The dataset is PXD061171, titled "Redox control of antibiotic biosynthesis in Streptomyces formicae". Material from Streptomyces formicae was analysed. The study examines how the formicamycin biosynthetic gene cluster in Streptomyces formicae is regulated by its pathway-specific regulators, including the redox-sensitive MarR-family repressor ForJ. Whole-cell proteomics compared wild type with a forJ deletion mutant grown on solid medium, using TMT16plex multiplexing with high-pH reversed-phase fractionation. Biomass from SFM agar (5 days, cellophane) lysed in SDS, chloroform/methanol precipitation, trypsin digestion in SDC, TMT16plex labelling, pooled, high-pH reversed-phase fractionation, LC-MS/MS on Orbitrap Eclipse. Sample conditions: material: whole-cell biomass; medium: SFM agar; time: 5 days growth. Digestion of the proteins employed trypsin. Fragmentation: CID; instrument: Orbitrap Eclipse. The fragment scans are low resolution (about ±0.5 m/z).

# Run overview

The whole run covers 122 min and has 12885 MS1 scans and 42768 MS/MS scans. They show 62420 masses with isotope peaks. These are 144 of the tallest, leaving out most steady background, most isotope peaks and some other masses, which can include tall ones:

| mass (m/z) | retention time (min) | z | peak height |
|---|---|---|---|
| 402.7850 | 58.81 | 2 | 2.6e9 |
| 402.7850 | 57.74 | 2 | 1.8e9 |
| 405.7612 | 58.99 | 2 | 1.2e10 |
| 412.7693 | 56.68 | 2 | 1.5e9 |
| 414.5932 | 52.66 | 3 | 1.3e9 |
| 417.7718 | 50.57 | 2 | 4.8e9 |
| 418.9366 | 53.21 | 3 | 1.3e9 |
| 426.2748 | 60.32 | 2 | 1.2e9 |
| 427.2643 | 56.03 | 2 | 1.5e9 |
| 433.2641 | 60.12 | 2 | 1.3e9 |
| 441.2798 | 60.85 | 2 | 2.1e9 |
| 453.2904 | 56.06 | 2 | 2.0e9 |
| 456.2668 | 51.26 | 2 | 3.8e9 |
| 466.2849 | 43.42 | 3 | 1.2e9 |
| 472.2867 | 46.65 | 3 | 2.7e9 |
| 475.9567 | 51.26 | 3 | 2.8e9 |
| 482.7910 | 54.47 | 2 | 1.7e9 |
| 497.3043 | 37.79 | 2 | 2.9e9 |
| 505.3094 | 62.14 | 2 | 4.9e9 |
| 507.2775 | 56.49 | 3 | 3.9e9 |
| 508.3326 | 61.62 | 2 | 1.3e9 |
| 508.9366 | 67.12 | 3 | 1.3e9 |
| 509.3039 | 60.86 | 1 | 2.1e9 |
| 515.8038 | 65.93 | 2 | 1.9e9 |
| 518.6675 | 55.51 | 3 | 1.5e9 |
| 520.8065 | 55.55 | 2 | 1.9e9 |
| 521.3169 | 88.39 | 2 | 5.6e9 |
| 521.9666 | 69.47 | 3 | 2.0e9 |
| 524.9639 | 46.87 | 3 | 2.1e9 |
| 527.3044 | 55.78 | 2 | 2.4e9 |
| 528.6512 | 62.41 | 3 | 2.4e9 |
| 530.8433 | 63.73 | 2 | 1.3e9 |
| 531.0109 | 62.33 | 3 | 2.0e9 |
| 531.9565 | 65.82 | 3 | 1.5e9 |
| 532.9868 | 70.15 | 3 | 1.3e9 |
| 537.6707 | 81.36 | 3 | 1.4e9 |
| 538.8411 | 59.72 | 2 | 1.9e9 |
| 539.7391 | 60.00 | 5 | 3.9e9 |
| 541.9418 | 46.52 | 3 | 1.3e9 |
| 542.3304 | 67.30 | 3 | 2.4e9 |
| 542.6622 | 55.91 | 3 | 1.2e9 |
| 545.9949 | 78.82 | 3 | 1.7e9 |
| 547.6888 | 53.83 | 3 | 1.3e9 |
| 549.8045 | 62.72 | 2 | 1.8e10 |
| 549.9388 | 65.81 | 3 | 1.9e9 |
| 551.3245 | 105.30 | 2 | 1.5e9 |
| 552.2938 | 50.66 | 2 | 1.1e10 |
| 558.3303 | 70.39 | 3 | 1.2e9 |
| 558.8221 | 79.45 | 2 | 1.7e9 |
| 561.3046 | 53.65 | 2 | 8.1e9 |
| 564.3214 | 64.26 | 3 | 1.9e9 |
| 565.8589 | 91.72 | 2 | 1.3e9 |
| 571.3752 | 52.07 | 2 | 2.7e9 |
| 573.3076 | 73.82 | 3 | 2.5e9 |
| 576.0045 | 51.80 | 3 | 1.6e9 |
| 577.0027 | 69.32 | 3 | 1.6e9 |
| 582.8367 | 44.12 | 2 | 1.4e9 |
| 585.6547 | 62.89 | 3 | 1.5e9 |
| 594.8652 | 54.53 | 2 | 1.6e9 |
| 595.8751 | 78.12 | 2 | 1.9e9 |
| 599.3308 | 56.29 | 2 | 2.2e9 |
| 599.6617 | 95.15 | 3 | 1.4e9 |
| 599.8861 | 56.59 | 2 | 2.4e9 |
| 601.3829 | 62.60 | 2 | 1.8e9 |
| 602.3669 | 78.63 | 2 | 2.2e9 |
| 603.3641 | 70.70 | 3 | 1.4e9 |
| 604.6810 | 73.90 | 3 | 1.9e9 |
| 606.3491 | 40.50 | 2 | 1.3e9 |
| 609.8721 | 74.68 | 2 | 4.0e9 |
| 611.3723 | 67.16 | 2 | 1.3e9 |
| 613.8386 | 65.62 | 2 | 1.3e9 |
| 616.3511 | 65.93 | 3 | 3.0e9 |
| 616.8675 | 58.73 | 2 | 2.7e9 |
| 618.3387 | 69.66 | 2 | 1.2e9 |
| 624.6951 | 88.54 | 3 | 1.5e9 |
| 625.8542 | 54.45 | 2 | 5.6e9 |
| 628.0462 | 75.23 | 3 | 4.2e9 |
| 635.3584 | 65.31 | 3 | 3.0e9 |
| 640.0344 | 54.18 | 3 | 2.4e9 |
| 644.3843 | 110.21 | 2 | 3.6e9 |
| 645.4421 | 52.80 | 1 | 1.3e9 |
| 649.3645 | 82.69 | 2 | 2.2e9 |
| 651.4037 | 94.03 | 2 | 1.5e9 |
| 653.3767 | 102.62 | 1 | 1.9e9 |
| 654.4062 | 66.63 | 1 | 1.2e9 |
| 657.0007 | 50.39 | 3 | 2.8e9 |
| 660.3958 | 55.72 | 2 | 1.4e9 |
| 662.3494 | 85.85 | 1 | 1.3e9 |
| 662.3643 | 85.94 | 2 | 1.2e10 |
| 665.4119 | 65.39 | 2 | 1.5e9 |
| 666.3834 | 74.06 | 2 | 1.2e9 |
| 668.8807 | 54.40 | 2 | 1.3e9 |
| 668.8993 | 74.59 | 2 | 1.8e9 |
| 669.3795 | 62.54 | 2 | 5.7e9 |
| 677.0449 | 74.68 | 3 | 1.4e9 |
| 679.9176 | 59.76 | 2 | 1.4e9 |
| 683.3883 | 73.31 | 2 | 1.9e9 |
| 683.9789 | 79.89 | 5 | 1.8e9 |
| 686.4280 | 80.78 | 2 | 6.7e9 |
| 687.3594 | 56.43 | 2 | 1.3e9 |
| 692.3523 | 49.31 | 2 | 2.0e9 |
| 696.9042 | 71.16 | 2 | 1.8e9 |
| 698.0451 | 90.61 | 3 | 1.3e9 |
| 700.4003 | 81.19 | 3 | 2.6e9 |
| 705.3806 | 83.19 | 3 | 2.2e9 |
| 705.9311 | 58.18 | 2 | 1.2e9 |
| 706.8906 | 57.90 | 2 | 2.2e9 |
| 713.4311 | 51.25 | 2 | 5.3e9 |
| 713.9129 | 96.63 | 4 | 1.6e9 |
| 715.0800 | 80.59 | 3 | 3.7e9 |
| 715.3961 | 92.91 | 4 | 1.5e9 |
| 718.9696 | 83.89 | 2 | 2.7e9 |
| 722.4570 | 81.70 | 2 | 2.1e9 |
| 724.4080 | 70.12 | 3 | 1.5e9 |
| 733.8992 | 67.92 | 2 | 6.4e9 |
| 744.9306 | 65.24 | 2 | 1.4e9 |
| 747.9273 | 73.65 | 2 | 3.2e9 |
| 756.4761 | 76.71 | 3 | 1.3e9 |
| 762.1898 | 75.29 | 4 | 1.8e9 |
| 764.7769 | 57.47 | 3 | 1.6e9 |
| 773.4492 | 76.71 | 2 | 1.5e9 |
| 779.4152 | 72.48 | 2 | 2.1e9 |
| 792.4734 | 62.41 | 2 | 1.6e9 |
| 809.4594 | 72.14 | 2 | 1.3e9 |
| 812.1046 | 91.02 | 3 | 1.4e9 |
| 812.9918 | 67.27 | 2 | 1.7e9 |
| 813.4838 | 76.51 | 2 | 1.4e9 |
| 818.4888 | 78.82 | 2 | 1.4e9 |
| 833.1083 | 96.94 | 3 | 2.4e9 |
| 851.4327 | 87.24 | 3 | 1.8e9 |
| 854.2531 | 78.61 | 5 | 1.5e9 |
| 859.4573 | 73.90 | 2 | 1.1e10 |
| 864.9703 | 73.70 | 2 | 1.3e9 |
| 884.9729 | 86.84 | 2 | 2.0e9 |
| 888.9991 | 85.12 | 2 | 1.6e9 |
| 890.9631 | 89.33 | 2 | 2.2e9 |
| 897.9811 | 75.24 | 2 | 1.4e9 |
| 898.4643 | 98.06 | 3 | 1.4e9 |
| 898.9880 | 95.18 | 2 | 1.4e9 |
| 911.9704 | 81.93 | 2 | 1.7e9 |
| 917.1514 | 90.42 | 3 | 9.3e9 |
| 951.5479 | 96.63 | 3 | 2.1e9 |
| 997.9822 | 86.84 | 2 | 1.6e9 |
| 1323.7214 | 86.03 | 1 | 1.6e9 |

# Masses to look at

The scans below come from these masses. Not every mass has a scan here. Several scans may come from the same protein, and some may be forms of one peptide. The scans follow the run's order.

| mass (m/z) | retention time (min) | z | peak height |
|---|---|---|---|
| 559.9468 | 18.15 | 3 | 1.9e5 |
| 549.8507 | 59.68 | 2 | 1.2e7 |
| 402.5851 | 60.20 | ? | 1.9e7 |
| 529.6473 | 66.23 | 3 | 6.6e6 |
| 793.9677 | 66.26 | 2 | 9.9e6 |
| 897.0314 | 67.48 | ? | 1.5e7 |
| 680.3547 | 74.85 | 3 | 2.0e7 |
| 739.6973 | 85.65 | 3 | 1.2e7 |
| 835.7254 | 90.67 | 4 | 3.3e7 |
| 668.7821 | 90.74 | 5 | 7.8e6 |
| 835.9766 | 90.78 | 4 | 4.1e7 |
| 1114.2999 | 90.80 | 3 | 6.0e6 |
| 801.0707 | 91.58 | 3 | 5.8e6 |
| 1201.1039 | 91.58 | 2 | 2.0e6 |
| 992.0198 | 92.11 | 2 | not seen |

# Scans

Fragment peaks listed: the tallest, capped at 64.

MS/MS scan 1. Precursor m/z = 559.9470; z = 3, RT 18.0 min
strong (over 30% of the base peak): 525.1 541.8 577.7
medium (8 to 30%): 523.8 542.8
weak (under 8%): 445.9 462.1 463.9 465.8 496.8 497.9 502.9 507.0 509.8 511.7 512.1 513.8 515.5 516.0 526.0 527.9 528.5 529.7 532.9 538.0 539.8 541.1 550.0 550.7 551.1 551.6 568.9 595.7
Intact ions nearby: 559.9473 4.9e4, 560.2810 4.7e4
Shortlist: no peptide assigned

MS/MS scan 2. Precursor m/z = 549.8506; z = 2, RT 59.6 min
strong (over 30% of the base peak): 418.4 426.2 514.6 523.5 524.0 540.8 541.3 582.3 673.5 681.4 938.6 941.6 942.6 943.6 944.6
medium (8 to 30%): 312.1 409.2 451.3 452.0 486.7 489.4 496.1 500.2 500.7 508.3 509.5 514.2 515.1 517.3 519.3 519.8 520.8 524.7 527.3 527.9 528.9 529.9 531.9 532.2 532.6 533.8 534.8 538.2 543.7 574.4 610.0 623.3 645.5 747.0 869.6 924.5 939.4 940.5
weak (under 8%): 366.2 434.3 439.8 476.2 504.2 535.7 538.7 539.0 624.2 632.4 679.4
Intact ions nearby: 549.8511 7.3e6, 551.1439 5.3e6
Shortlist:
* (+304.21)-LVGVPPGR [very likely]
Protein: Cysteine desulfurase (KY5_1785c, A0A291Q5P6)
Peak annotations:
673.5: b(4)
540.8: parent-H2O^2
681.4: y(7)
426.2: y(4)
418.4: b(1)
582.3: y(6)
517.3: b(2)
409.2: y(4)-NH3
508.3: y(5)-NH3
645.5: a(4)
574.4: b(3)
924.5: b(7)
312.1: y(3)-NH3
489.4: a(2)

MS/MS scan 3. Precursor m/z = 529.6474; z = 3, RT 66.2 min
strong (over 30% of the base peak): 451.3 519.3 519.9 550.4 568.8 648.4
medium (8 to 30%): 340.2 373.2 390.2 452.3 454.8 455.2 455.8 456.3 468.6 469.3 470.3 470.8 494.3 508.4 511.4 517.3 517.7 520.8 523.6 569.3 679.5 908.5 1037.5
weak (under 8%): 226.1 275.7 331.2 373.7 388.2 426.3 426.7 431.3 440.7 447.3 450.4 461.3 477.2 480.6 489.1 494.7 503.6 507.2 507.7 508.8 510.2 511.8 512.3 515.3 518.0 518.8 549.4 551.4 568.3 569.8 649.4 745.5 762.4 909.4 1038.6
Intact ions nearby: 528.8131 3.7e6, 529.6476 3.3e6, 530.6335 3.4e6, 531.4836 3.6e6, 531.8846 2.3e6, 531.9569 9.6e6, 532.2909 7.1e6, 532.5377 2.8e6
Shortlist:
* (+304.21)-ITEPYEVK(+304.21) [near certain]
Protein: 4-hydroxyphenylpyruvate dioxygenase (KY5_3070c, A0A291Q949)
Peak annotations:
451.3: y(1)
568.8: b(7)^2
519.3: b(6)^2
550.4: y(2)
648.4: b(3)
470.3: y(5)^2
454.8: b(5)^2
1037.5: b(6)
452.3: y(1) isotope
679.5: y(3)
373.2: b(4)^2
908.5: b(5)
340.2: y(3)^2
551.4: y(2) isotope
649.4: b(3) isotope
1038.6: b(6) isotope
909.4: b(5) isotope
745.5: b(4)

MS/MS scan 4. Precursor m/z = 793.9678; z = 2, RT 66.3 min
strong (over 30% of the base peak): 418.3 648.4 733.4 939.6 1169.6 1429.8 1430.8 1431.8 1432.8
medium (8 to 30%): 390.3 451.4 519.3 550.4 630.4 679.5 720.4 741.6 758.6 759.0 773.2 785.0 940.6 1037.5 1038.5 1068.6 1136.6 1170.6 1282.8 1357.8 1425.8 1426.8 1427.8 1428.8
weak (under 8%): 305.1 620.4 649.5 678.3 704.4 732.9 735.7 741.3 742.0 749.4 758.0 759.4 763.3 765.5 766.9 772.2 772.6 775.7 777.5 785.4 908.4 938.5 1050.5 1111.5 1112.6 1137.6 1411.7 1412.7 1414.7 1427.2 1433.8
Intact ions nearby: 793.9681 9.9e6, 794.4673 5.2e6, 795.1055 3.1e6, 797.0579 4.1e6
The same neutral mass as scan 3, at another charge and at about the same time. The peaks in common include scan 3's b(3), b(5), b(6), y(1), y(2) and y(3).
Shortlist:
* (+304.21)-ITEPYEVK(+304.21) [near certain]
Protein: 4-hydroxyphenylpyruvate dioxygenase (KY5_3070c, A0A291Q949)
Peak annotations:
939.6: y(5)
648.4: b(3)
1169.6: y(7)
418.3: b(1)
1037.5: b(6)
550.4: y(2)
451.4: y(1)
1136.6: b(7)
785.0: parent-H2O^2
519.3: b(2)
1068.6: y(6)
1170.6: y(7) isotope
679.5: y(3)
940.6: y(5) isotope
390.3: a(1)
1038.5: b(6) isotope
630.4: b(3)-H2O
620.4: a(3)
1137.6: b(7) isotope
908.4: b(5)
1050.5: y(6)-H2O
649.5: b(3) isotope

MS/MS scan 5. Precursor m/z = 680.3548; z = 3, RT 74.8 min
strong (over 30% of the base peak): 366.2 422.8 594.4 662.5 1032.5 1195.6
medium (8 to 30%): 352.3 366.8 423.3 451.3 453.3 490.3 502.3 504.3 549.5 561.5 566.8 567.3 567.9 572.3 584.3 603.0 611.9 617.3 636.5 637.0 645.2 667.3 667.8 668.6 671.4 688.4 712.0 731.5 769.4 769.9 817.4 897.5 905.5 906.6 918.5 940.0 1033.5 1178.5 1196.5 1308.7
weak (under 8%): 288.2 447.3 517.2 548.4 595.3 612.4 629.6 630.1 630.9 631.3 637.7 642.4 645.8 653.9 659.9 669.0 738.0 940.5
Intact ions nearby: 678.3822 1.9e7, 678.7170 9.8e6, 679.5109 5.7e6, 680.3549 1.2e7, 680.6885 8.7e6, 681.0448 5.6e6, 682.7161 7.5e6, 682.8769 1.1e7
Shortlist:
* (+304.21)-AAFHLYNTEADVDRL [near certain]
Protein: Cysteine desulfurase (KY5_1785c, A0A291Q5P6)
Peak annotations:
366.2: b(4)^2
422.8: b(5)^2
594.4: b(3)
1032.5: y(9)
1195.6: y(10)
504.3: b(6)^2
561.5: b(7)^2
502.3: y(4)
603.0: b(8)-H2O^2
918.5: y(8)
637.0: b(14)^3
671.4: y(6)-NH3
769.4: b(11)^2
731.5: b(4)
817.4: y(7)
688.4: y(6)
1196.5: y(10) isotope
1308.7: y(11)
1033.5: y(9) isotope
617.3: y(5)
1178.5: y(10)-NH3
712.0: b(10)^2
611.9: b(8)^2
645.8: y(11)-H2O^2
447.3: b(2)
595.3: b(3) isotope
288.2: y(2)
517.2: y(9)^2

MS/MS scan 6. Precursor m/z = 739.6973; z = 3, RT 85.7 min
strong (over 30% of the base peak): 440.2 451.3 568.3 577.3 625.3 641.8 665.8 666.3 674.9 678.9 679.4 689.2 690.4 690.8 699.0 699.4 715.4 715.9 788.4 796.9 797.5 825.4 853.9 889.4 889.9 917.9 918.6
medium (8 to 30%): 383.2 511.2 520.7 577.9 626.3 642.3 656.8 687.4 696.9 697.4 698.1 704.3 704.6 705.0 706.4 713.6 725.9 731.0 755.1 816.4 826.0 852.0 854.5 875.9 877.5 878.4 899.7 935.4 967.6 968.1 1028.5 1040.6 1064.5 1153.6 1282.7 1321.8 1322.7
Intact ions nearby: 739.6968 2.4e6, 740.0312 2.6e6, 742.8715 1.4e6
Shortlist:
* (+304.21)-SQIDEYLEFYGGAGVQH [near certain]
Protein: 4-hydroxyphenylpyruvate dioxygenase (KY5_3070c, A0A291Q949)
Peak annotations:
715.4: b(9)^2
641.8: b(8)^2
625.3: y(7)
889.4: b(13)^2
796.9: b(10)^2
440.2: y(4)
853.9: b(12)^2
788.4: y(8)
568.3: y(6)
917.9: b(14)^2
825.4: b(11)^2
935.4: y(9)
877.5: b(5)
1040.6: b(6)
967.6: b(15)^2
511.2: y(5)
1064.5: y(10)
383.2: y(3)
816.4: b(11)-H2O^2
626.3: y(7) isotope
1282.7: b(8)
1153.6: b(7)
878.4: b(5) isotope
706.4: b(9)-H2O^2

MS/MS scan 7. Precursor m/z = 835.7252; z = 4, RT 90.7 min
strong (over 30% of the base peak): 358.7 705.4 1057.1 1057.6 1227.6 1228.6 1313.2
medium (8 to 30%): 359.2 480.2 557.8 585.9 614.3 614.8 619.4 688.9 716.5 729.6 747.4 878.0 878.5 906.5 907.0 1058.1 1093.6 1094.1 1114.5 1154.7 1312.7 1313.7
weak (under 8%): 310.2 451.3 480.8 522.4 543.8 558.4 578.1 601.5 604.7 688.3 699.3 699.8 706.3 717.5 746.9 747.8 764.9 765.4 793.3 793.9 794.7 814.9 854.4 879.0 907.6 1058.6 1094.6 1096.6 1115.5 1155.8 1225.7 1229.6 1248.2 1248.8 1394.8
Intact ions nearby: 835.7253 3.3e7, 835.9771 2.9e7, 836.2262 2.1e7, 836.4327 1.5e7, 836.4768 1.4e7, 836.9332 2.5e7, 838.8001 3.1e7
Shortlist:
* (+304.21)-VDYDGPYLPGFGPAK(+304.21)PIVEPPAK(+304.21) [near certain]
Protein: 4-hydroxyphenylpyruvate dioxygenase (KY5_3070c, A0A291Q949)
Peak annotations:
705.4: y(15)^3
1227.6: b(8)
1057.6: y(7)
1313.2: b(19)^2
1057.1: y(15)^2
1228.6: b(8) isotope
358.7: y(4)^2
907.0: y(12)^2
716.5: y(4)
614.3: b(8)^2
1154.7: y(8)
585.9: y(11)^3
1094.1: b(15)^2
878.5: y(11)^2
557.8: b(7)^2
619.4: y(3)
1114.5: b(7)
717.5: y(4) isotope
854.4: b(5)
764.9: b(11)^2
1155.8: y(8) isotope
1115.5: b(7) isotope
1248.2: b(18)^2
522.4: y(2)
793.3: b(12)^2
1096.6: b(7)-H2O
451.3: y(1)
578.1: y(8)^2

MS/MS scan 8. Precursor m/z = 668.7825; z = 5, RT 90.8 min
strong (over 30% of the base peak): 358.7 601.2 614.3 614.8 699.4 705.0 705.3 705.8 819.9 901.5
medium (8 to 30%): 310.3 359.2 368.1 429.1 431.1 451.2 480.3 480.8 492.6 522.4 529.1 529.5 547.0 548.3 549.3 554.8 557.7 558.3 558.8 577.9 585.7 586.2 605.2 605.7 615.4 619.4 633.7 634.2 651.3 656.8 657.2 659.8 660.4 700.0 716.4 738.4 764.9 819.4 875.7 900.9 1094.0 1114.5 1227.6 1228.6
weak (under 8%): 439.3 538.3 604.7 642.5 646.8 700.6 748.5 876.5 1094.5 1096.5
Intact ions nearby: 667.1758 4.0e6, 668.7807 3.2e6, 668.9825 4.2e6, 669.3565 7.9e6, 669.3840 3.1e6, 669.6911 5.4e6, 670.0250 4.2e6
The same neutral mass as scan 7, in a different charge state and at about the same time. The peaks in common include scan 7's b(15)^2, y(1), y(2), y(3), y(4), y(4)^2, y(8)^2 and y(15)^3.
Shortlist:
* (+304.21)-VDYDGPYLPGFGPAK(+304.21)PIVEPPAK(+304.21) [very likely]
Protein: 4-hydroxyphenylpyruvate dioxygenase (KY5_3070c, A0A291Q949)
Peak annotations:
705.3: y(15)^3
614.3: b(8)^2
358.7: y(4)^2
699.4: y(4)-NH3 or y(15)-H2O^3
1227.6: b(8)
1228.6: b(8) isotope
619.4: y(3)
529.5: y(7)^2
1114.5: b(7)
577.9: y(8)^2
1094.0: b(15)^2
451.2: y(1)
522.4: y(2)
716.4: y(4)
764.9: b(11)^2
310.3: y(3)^2
1096.5: b(7)-H2O
604.7: y(12)^3

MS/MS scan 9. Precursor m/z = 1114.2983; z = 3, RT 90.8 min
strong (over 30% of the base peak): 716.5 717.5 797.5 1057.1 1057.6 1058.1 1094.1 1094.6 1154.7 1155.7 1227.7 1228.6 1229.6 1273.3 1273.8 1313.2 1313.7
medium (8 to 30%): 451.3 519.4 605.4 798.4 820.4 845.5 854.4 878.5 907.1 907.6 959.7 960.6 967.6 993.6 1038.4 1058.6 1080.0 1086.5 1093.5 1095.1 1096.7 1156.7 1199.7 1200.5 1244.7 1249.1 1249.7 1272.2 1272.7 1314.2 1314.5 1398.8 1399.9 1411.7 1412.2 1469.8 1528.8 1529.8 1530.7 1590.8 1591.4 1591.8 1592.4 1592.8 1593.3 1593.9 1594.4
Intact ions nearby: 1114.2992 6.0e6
Shortlist:
* (+304.21)-VDYDGPYLPGFGPAK(+304.21)PIVEPPAK(+304.21) via the M+1 peak [near certain]
Protein: 4-hydroxyphenylpyruvate dioxygenase (KY5_3070c, A0A291Q949)
Peak annotations:
716.5: y(4)
1057.6: y(7)
1227.7: b(8)
797.5: b(4)
1154.7: y(8)
717.5: y(4) isotope
1313.2: b(19)^2
1057.1: y(15)^2
798.4: b(4) isotope
1093.5: b(15)^2
1272.7: y(19)^2
845.5: y(5)
519.4: b(2)
451.3: y(1)
854.4: b(5)
1411.7: y(21)^2
878.5: y(11)^2
1528.8: b(11)

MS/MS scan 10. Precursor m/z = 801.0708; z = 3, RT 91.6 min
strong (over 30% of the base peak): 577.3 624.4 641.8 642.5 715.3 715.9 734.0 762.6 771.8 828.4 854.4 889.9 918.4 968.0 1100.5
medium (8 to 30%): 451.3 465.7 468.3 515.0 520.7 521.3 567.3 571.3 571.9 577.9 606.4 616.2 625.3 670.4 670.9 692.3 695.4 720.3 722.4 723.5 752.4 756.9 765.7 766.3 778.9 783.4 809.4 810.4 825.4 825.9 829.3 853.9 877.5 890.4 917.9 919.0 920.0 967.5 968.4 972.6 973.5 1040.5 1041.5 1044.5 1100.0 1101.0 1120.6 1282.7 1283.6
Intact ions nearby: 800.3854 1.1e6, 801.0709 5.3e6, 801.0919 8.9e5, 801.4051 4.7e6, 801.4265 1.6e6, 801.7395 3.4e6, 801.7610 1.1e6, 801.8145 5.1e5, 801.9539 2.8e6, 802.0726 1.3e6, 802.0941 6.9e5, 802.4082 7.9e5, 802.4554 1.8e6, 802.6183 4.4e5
Against scan 6, the neutral mass is about 184.12 Da heavier. Recurring here: that scan's b(6), b(8), b(9)^2, b(11)^2, b(12)^2, b(13)^2, b(14)^2 and b(15)^2. Moved by the same mass: scan 6's y(3) to 567.3 (y(5) here), y(4) to 624.4 (y(6) here), y(5) to 695.4 (y(7) here), y(6) to 752.4 (y(8) here), y(7) to 809.4 (y(9) here).
Shortlist:
* (+304.21)-SQIDEYLEFYGGAGVQHIA [very likely]
Protein: 4-hydroxyphenylpyruvate dioxygenase (KY5_3070c, A0A291Q949)
Peak annotations:
889.9: b(13)^2
624.4: y(6)
715.3: b(9)^2
1100.5: b(17)^2
854.4: b(12)^2
918.4: b(14)^2
752.4: y(8)
809.4: y(9)
972.6: y(10)
1040.5: b(6)
567.3: y(5)
625.3: y(6) isotope
967.5: b(15)^2
973.5: y(10) isotope
877.5: b(5)
451.3: y(4)-NH3
468.3: y(4)
825.4: b(11)^2
1282.7: b(8)
695.4: y(7)
1041.5: b(6) isotope
810.4: y(9) isotope
606.4: y(6)-H2O

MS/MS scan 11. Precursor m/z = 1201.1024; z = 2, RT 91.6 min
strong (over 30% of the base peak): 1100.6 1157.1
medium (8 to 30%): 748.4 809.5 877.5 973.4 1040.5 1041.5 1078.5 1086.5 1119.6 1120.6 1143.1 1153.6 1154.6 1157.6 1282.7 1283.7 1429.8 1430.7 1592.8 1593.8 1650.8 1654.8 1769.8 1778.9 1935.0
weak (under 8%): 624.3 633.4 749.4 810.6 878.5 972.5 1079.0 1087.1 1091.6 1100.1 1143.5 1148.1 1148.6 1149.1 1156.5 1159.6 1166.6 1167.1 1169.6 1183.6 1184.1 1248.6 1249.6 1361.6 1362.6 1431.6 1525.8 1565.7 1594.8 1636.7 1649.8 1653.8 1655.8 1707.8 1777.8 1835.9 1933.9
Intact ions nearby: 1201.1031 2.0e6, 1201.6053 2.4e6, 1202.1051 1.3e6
The same neutral mass as scan 10, at another charge and at about the same time. The peaks in common include that scan's b(5), b(6), b(8), b(17)^2, y(6), y(9) and y(10).
Shortlist:
* (+304.21)-SQIDEYLEFYGGAGVQHIA [near certain]
Protein: 4-hydroxyphenylpyruvate dioxygenase (KY5_3070c, A0A291Q949)
Peak annotations:
1157.1: b(18)^2
748.4: b(4)
1282.7: b(8)
1429.8: b(9)
1153.6: b(7)
1040.5: b(6)
809.5: y(9)
1154.6: b(7) isotope
1592.8: b(10)
1119.6: y(11)
877.5: b(5)
1041.5: b(6) isotope
810.6: y(9) isotope
972.5: y(10)
749.4: b(4) isotope
1248.6: y(12)
1100.1: b(17)^2
1777.8: b(13)
1653.8: y(15)
878.5: b(5) isotope
1361.6: y(13)
1649.8: b(11)
633.4: b(3)
624.3: y(6)
1933.9: b(15)
1636.7: y(15)-NH3

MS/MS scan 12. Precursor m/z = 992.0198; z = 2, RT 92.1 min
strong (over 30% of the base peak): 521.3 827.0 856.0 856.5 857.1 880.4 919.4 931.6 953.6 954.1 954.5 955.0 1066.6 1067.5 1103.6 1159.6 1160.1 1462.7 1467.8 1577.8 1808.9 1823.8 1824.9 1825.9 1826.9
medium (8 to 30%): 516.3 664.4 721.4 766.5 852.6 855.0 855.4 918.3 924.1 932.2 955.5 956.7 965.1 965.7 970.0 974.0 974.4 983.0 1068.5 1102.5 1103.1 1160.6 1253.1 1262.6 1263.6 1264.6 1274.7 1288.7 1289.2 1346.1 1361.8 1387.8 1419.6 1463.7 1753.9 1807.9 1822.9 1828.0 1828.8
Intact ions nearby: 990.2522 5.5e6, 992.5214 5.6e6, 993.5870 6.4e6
Shortlist:
* (+304.21)-TDTSGNPTFLELLDR [near certain]
Protein: Siderophore biosynthesis non-ribosomal peptide synthetase modules, Bacillibactin synthetase component F (KY5_7451, A0A291QL86)
Peak annotations:
1462.7: y(13)
1103.6: y(9)
1808.9: b(14)
880.4: b(6)
521.3: b(2)
1577.8: y(14)
1467.8: b(11)
1274.7: y(11)
1361.8: y(12)
1463.7: y(13) isotope
516.3: y(4)
983.0: parent-H2O^2
766.5: b(5)

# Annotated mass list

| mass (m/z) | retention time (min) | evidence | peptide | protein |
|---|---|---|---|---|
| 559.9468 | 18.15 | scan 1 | unlabelled | - |
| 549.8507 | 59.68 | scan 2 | (+304.21)-LVGVPPGR | Cysteine desulfurase (A0A291Q5P6) |
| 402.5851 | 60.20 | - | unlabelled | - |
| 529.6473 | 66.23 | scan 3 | (+304.21)-ITEPYEVK(+304.21) | 4-hydroxyphenylpyruvate dioxygenase (A0A291Q949) |
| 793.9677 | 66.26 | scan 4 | (+304.21)-ITEPYEVK(+304.21) | 4-hydroxyphenylpyruvate dioxygenase (A0A291Q949) |
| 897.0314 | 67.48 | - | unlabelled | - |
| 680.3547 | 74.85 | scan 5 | (+304.21)-AAFHLYNTEADVDRL | Cysteine desulfurase (A0A291Q5P6) |
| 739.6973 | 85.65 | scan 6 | (+304.21)-SQIDEYLEFYGGAGVQH | 4-hydroxyphenylpyruvate dioxygenase (A0A291Q949) |
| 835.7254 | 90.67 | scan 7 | (+304.21)-VDYDGPYLPGFGPAK(+304.21)PIVEPPAK(+304.21) | 4-hydroxyphenylpyruvate dioxygenase (A0A291Q949) |
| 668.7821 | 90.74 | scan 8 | (+304.21)-VDYDGPYLPGFGPAK(+304.21)PIVEPPAK(+304.21) | 4-hydroxyphenylpyruvate dioxygenase (A0A291Q949) |
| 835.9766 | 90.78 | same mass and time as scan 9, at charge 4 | (+304.21)-VDYDGPYLPGFGPAK(+304.21)PIVEPPAK(+304.21) via the M+1 peak | 4-hydroxyphenylpyruvate dioxygenase (A0A291Q949) |
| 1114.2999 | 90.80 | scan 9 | (+304.21)-VDYDGPYLPGFGPAK(+304.21)PIVEPPAK(+304.21) via the M+1 peak | 4-hydroxyphenylpyruvate dioxygenase (A0A291Q949) |
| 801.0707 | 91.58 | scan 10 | (+304.21)-SQIDEYLEFYGGAGVQHIA | 4-hydroxyphenylpyruvate dioxygenase (A0A291Q949) |
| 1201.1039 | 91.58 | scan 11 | (+304.21)-SQIDEYLEFYGGAGVQHIA | 4-hydroxyphenylpyruvate dioxygenase (A0A291Q949) |
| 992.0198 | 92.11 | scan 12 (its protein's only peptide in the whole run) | (+304.21)-TDTSGNPTFLELLDR | Siderophore biosynthesis non-ribosomal peptide synthetase modules, Bacillibactin synthetase component F (A0A291QL86) (rests on one peptide) |

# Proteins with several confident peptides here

- Scans 2 and 5: 2 peptides of Cysteine desulfurase (KY5_1785c, A0A291Q5P6). These scans cover residues 63-70 and 328-342 of its 348 residues.
- Scans 3, 4, 6, 7, 8, 9, 10 and 11: 4 peptides of 4-hydroxyphenylpyruvate dioxygenase (KY5_3070c, A0A291Q949). These scans cover residues 128-135, 160-182 and 257-275 of its 384 residues.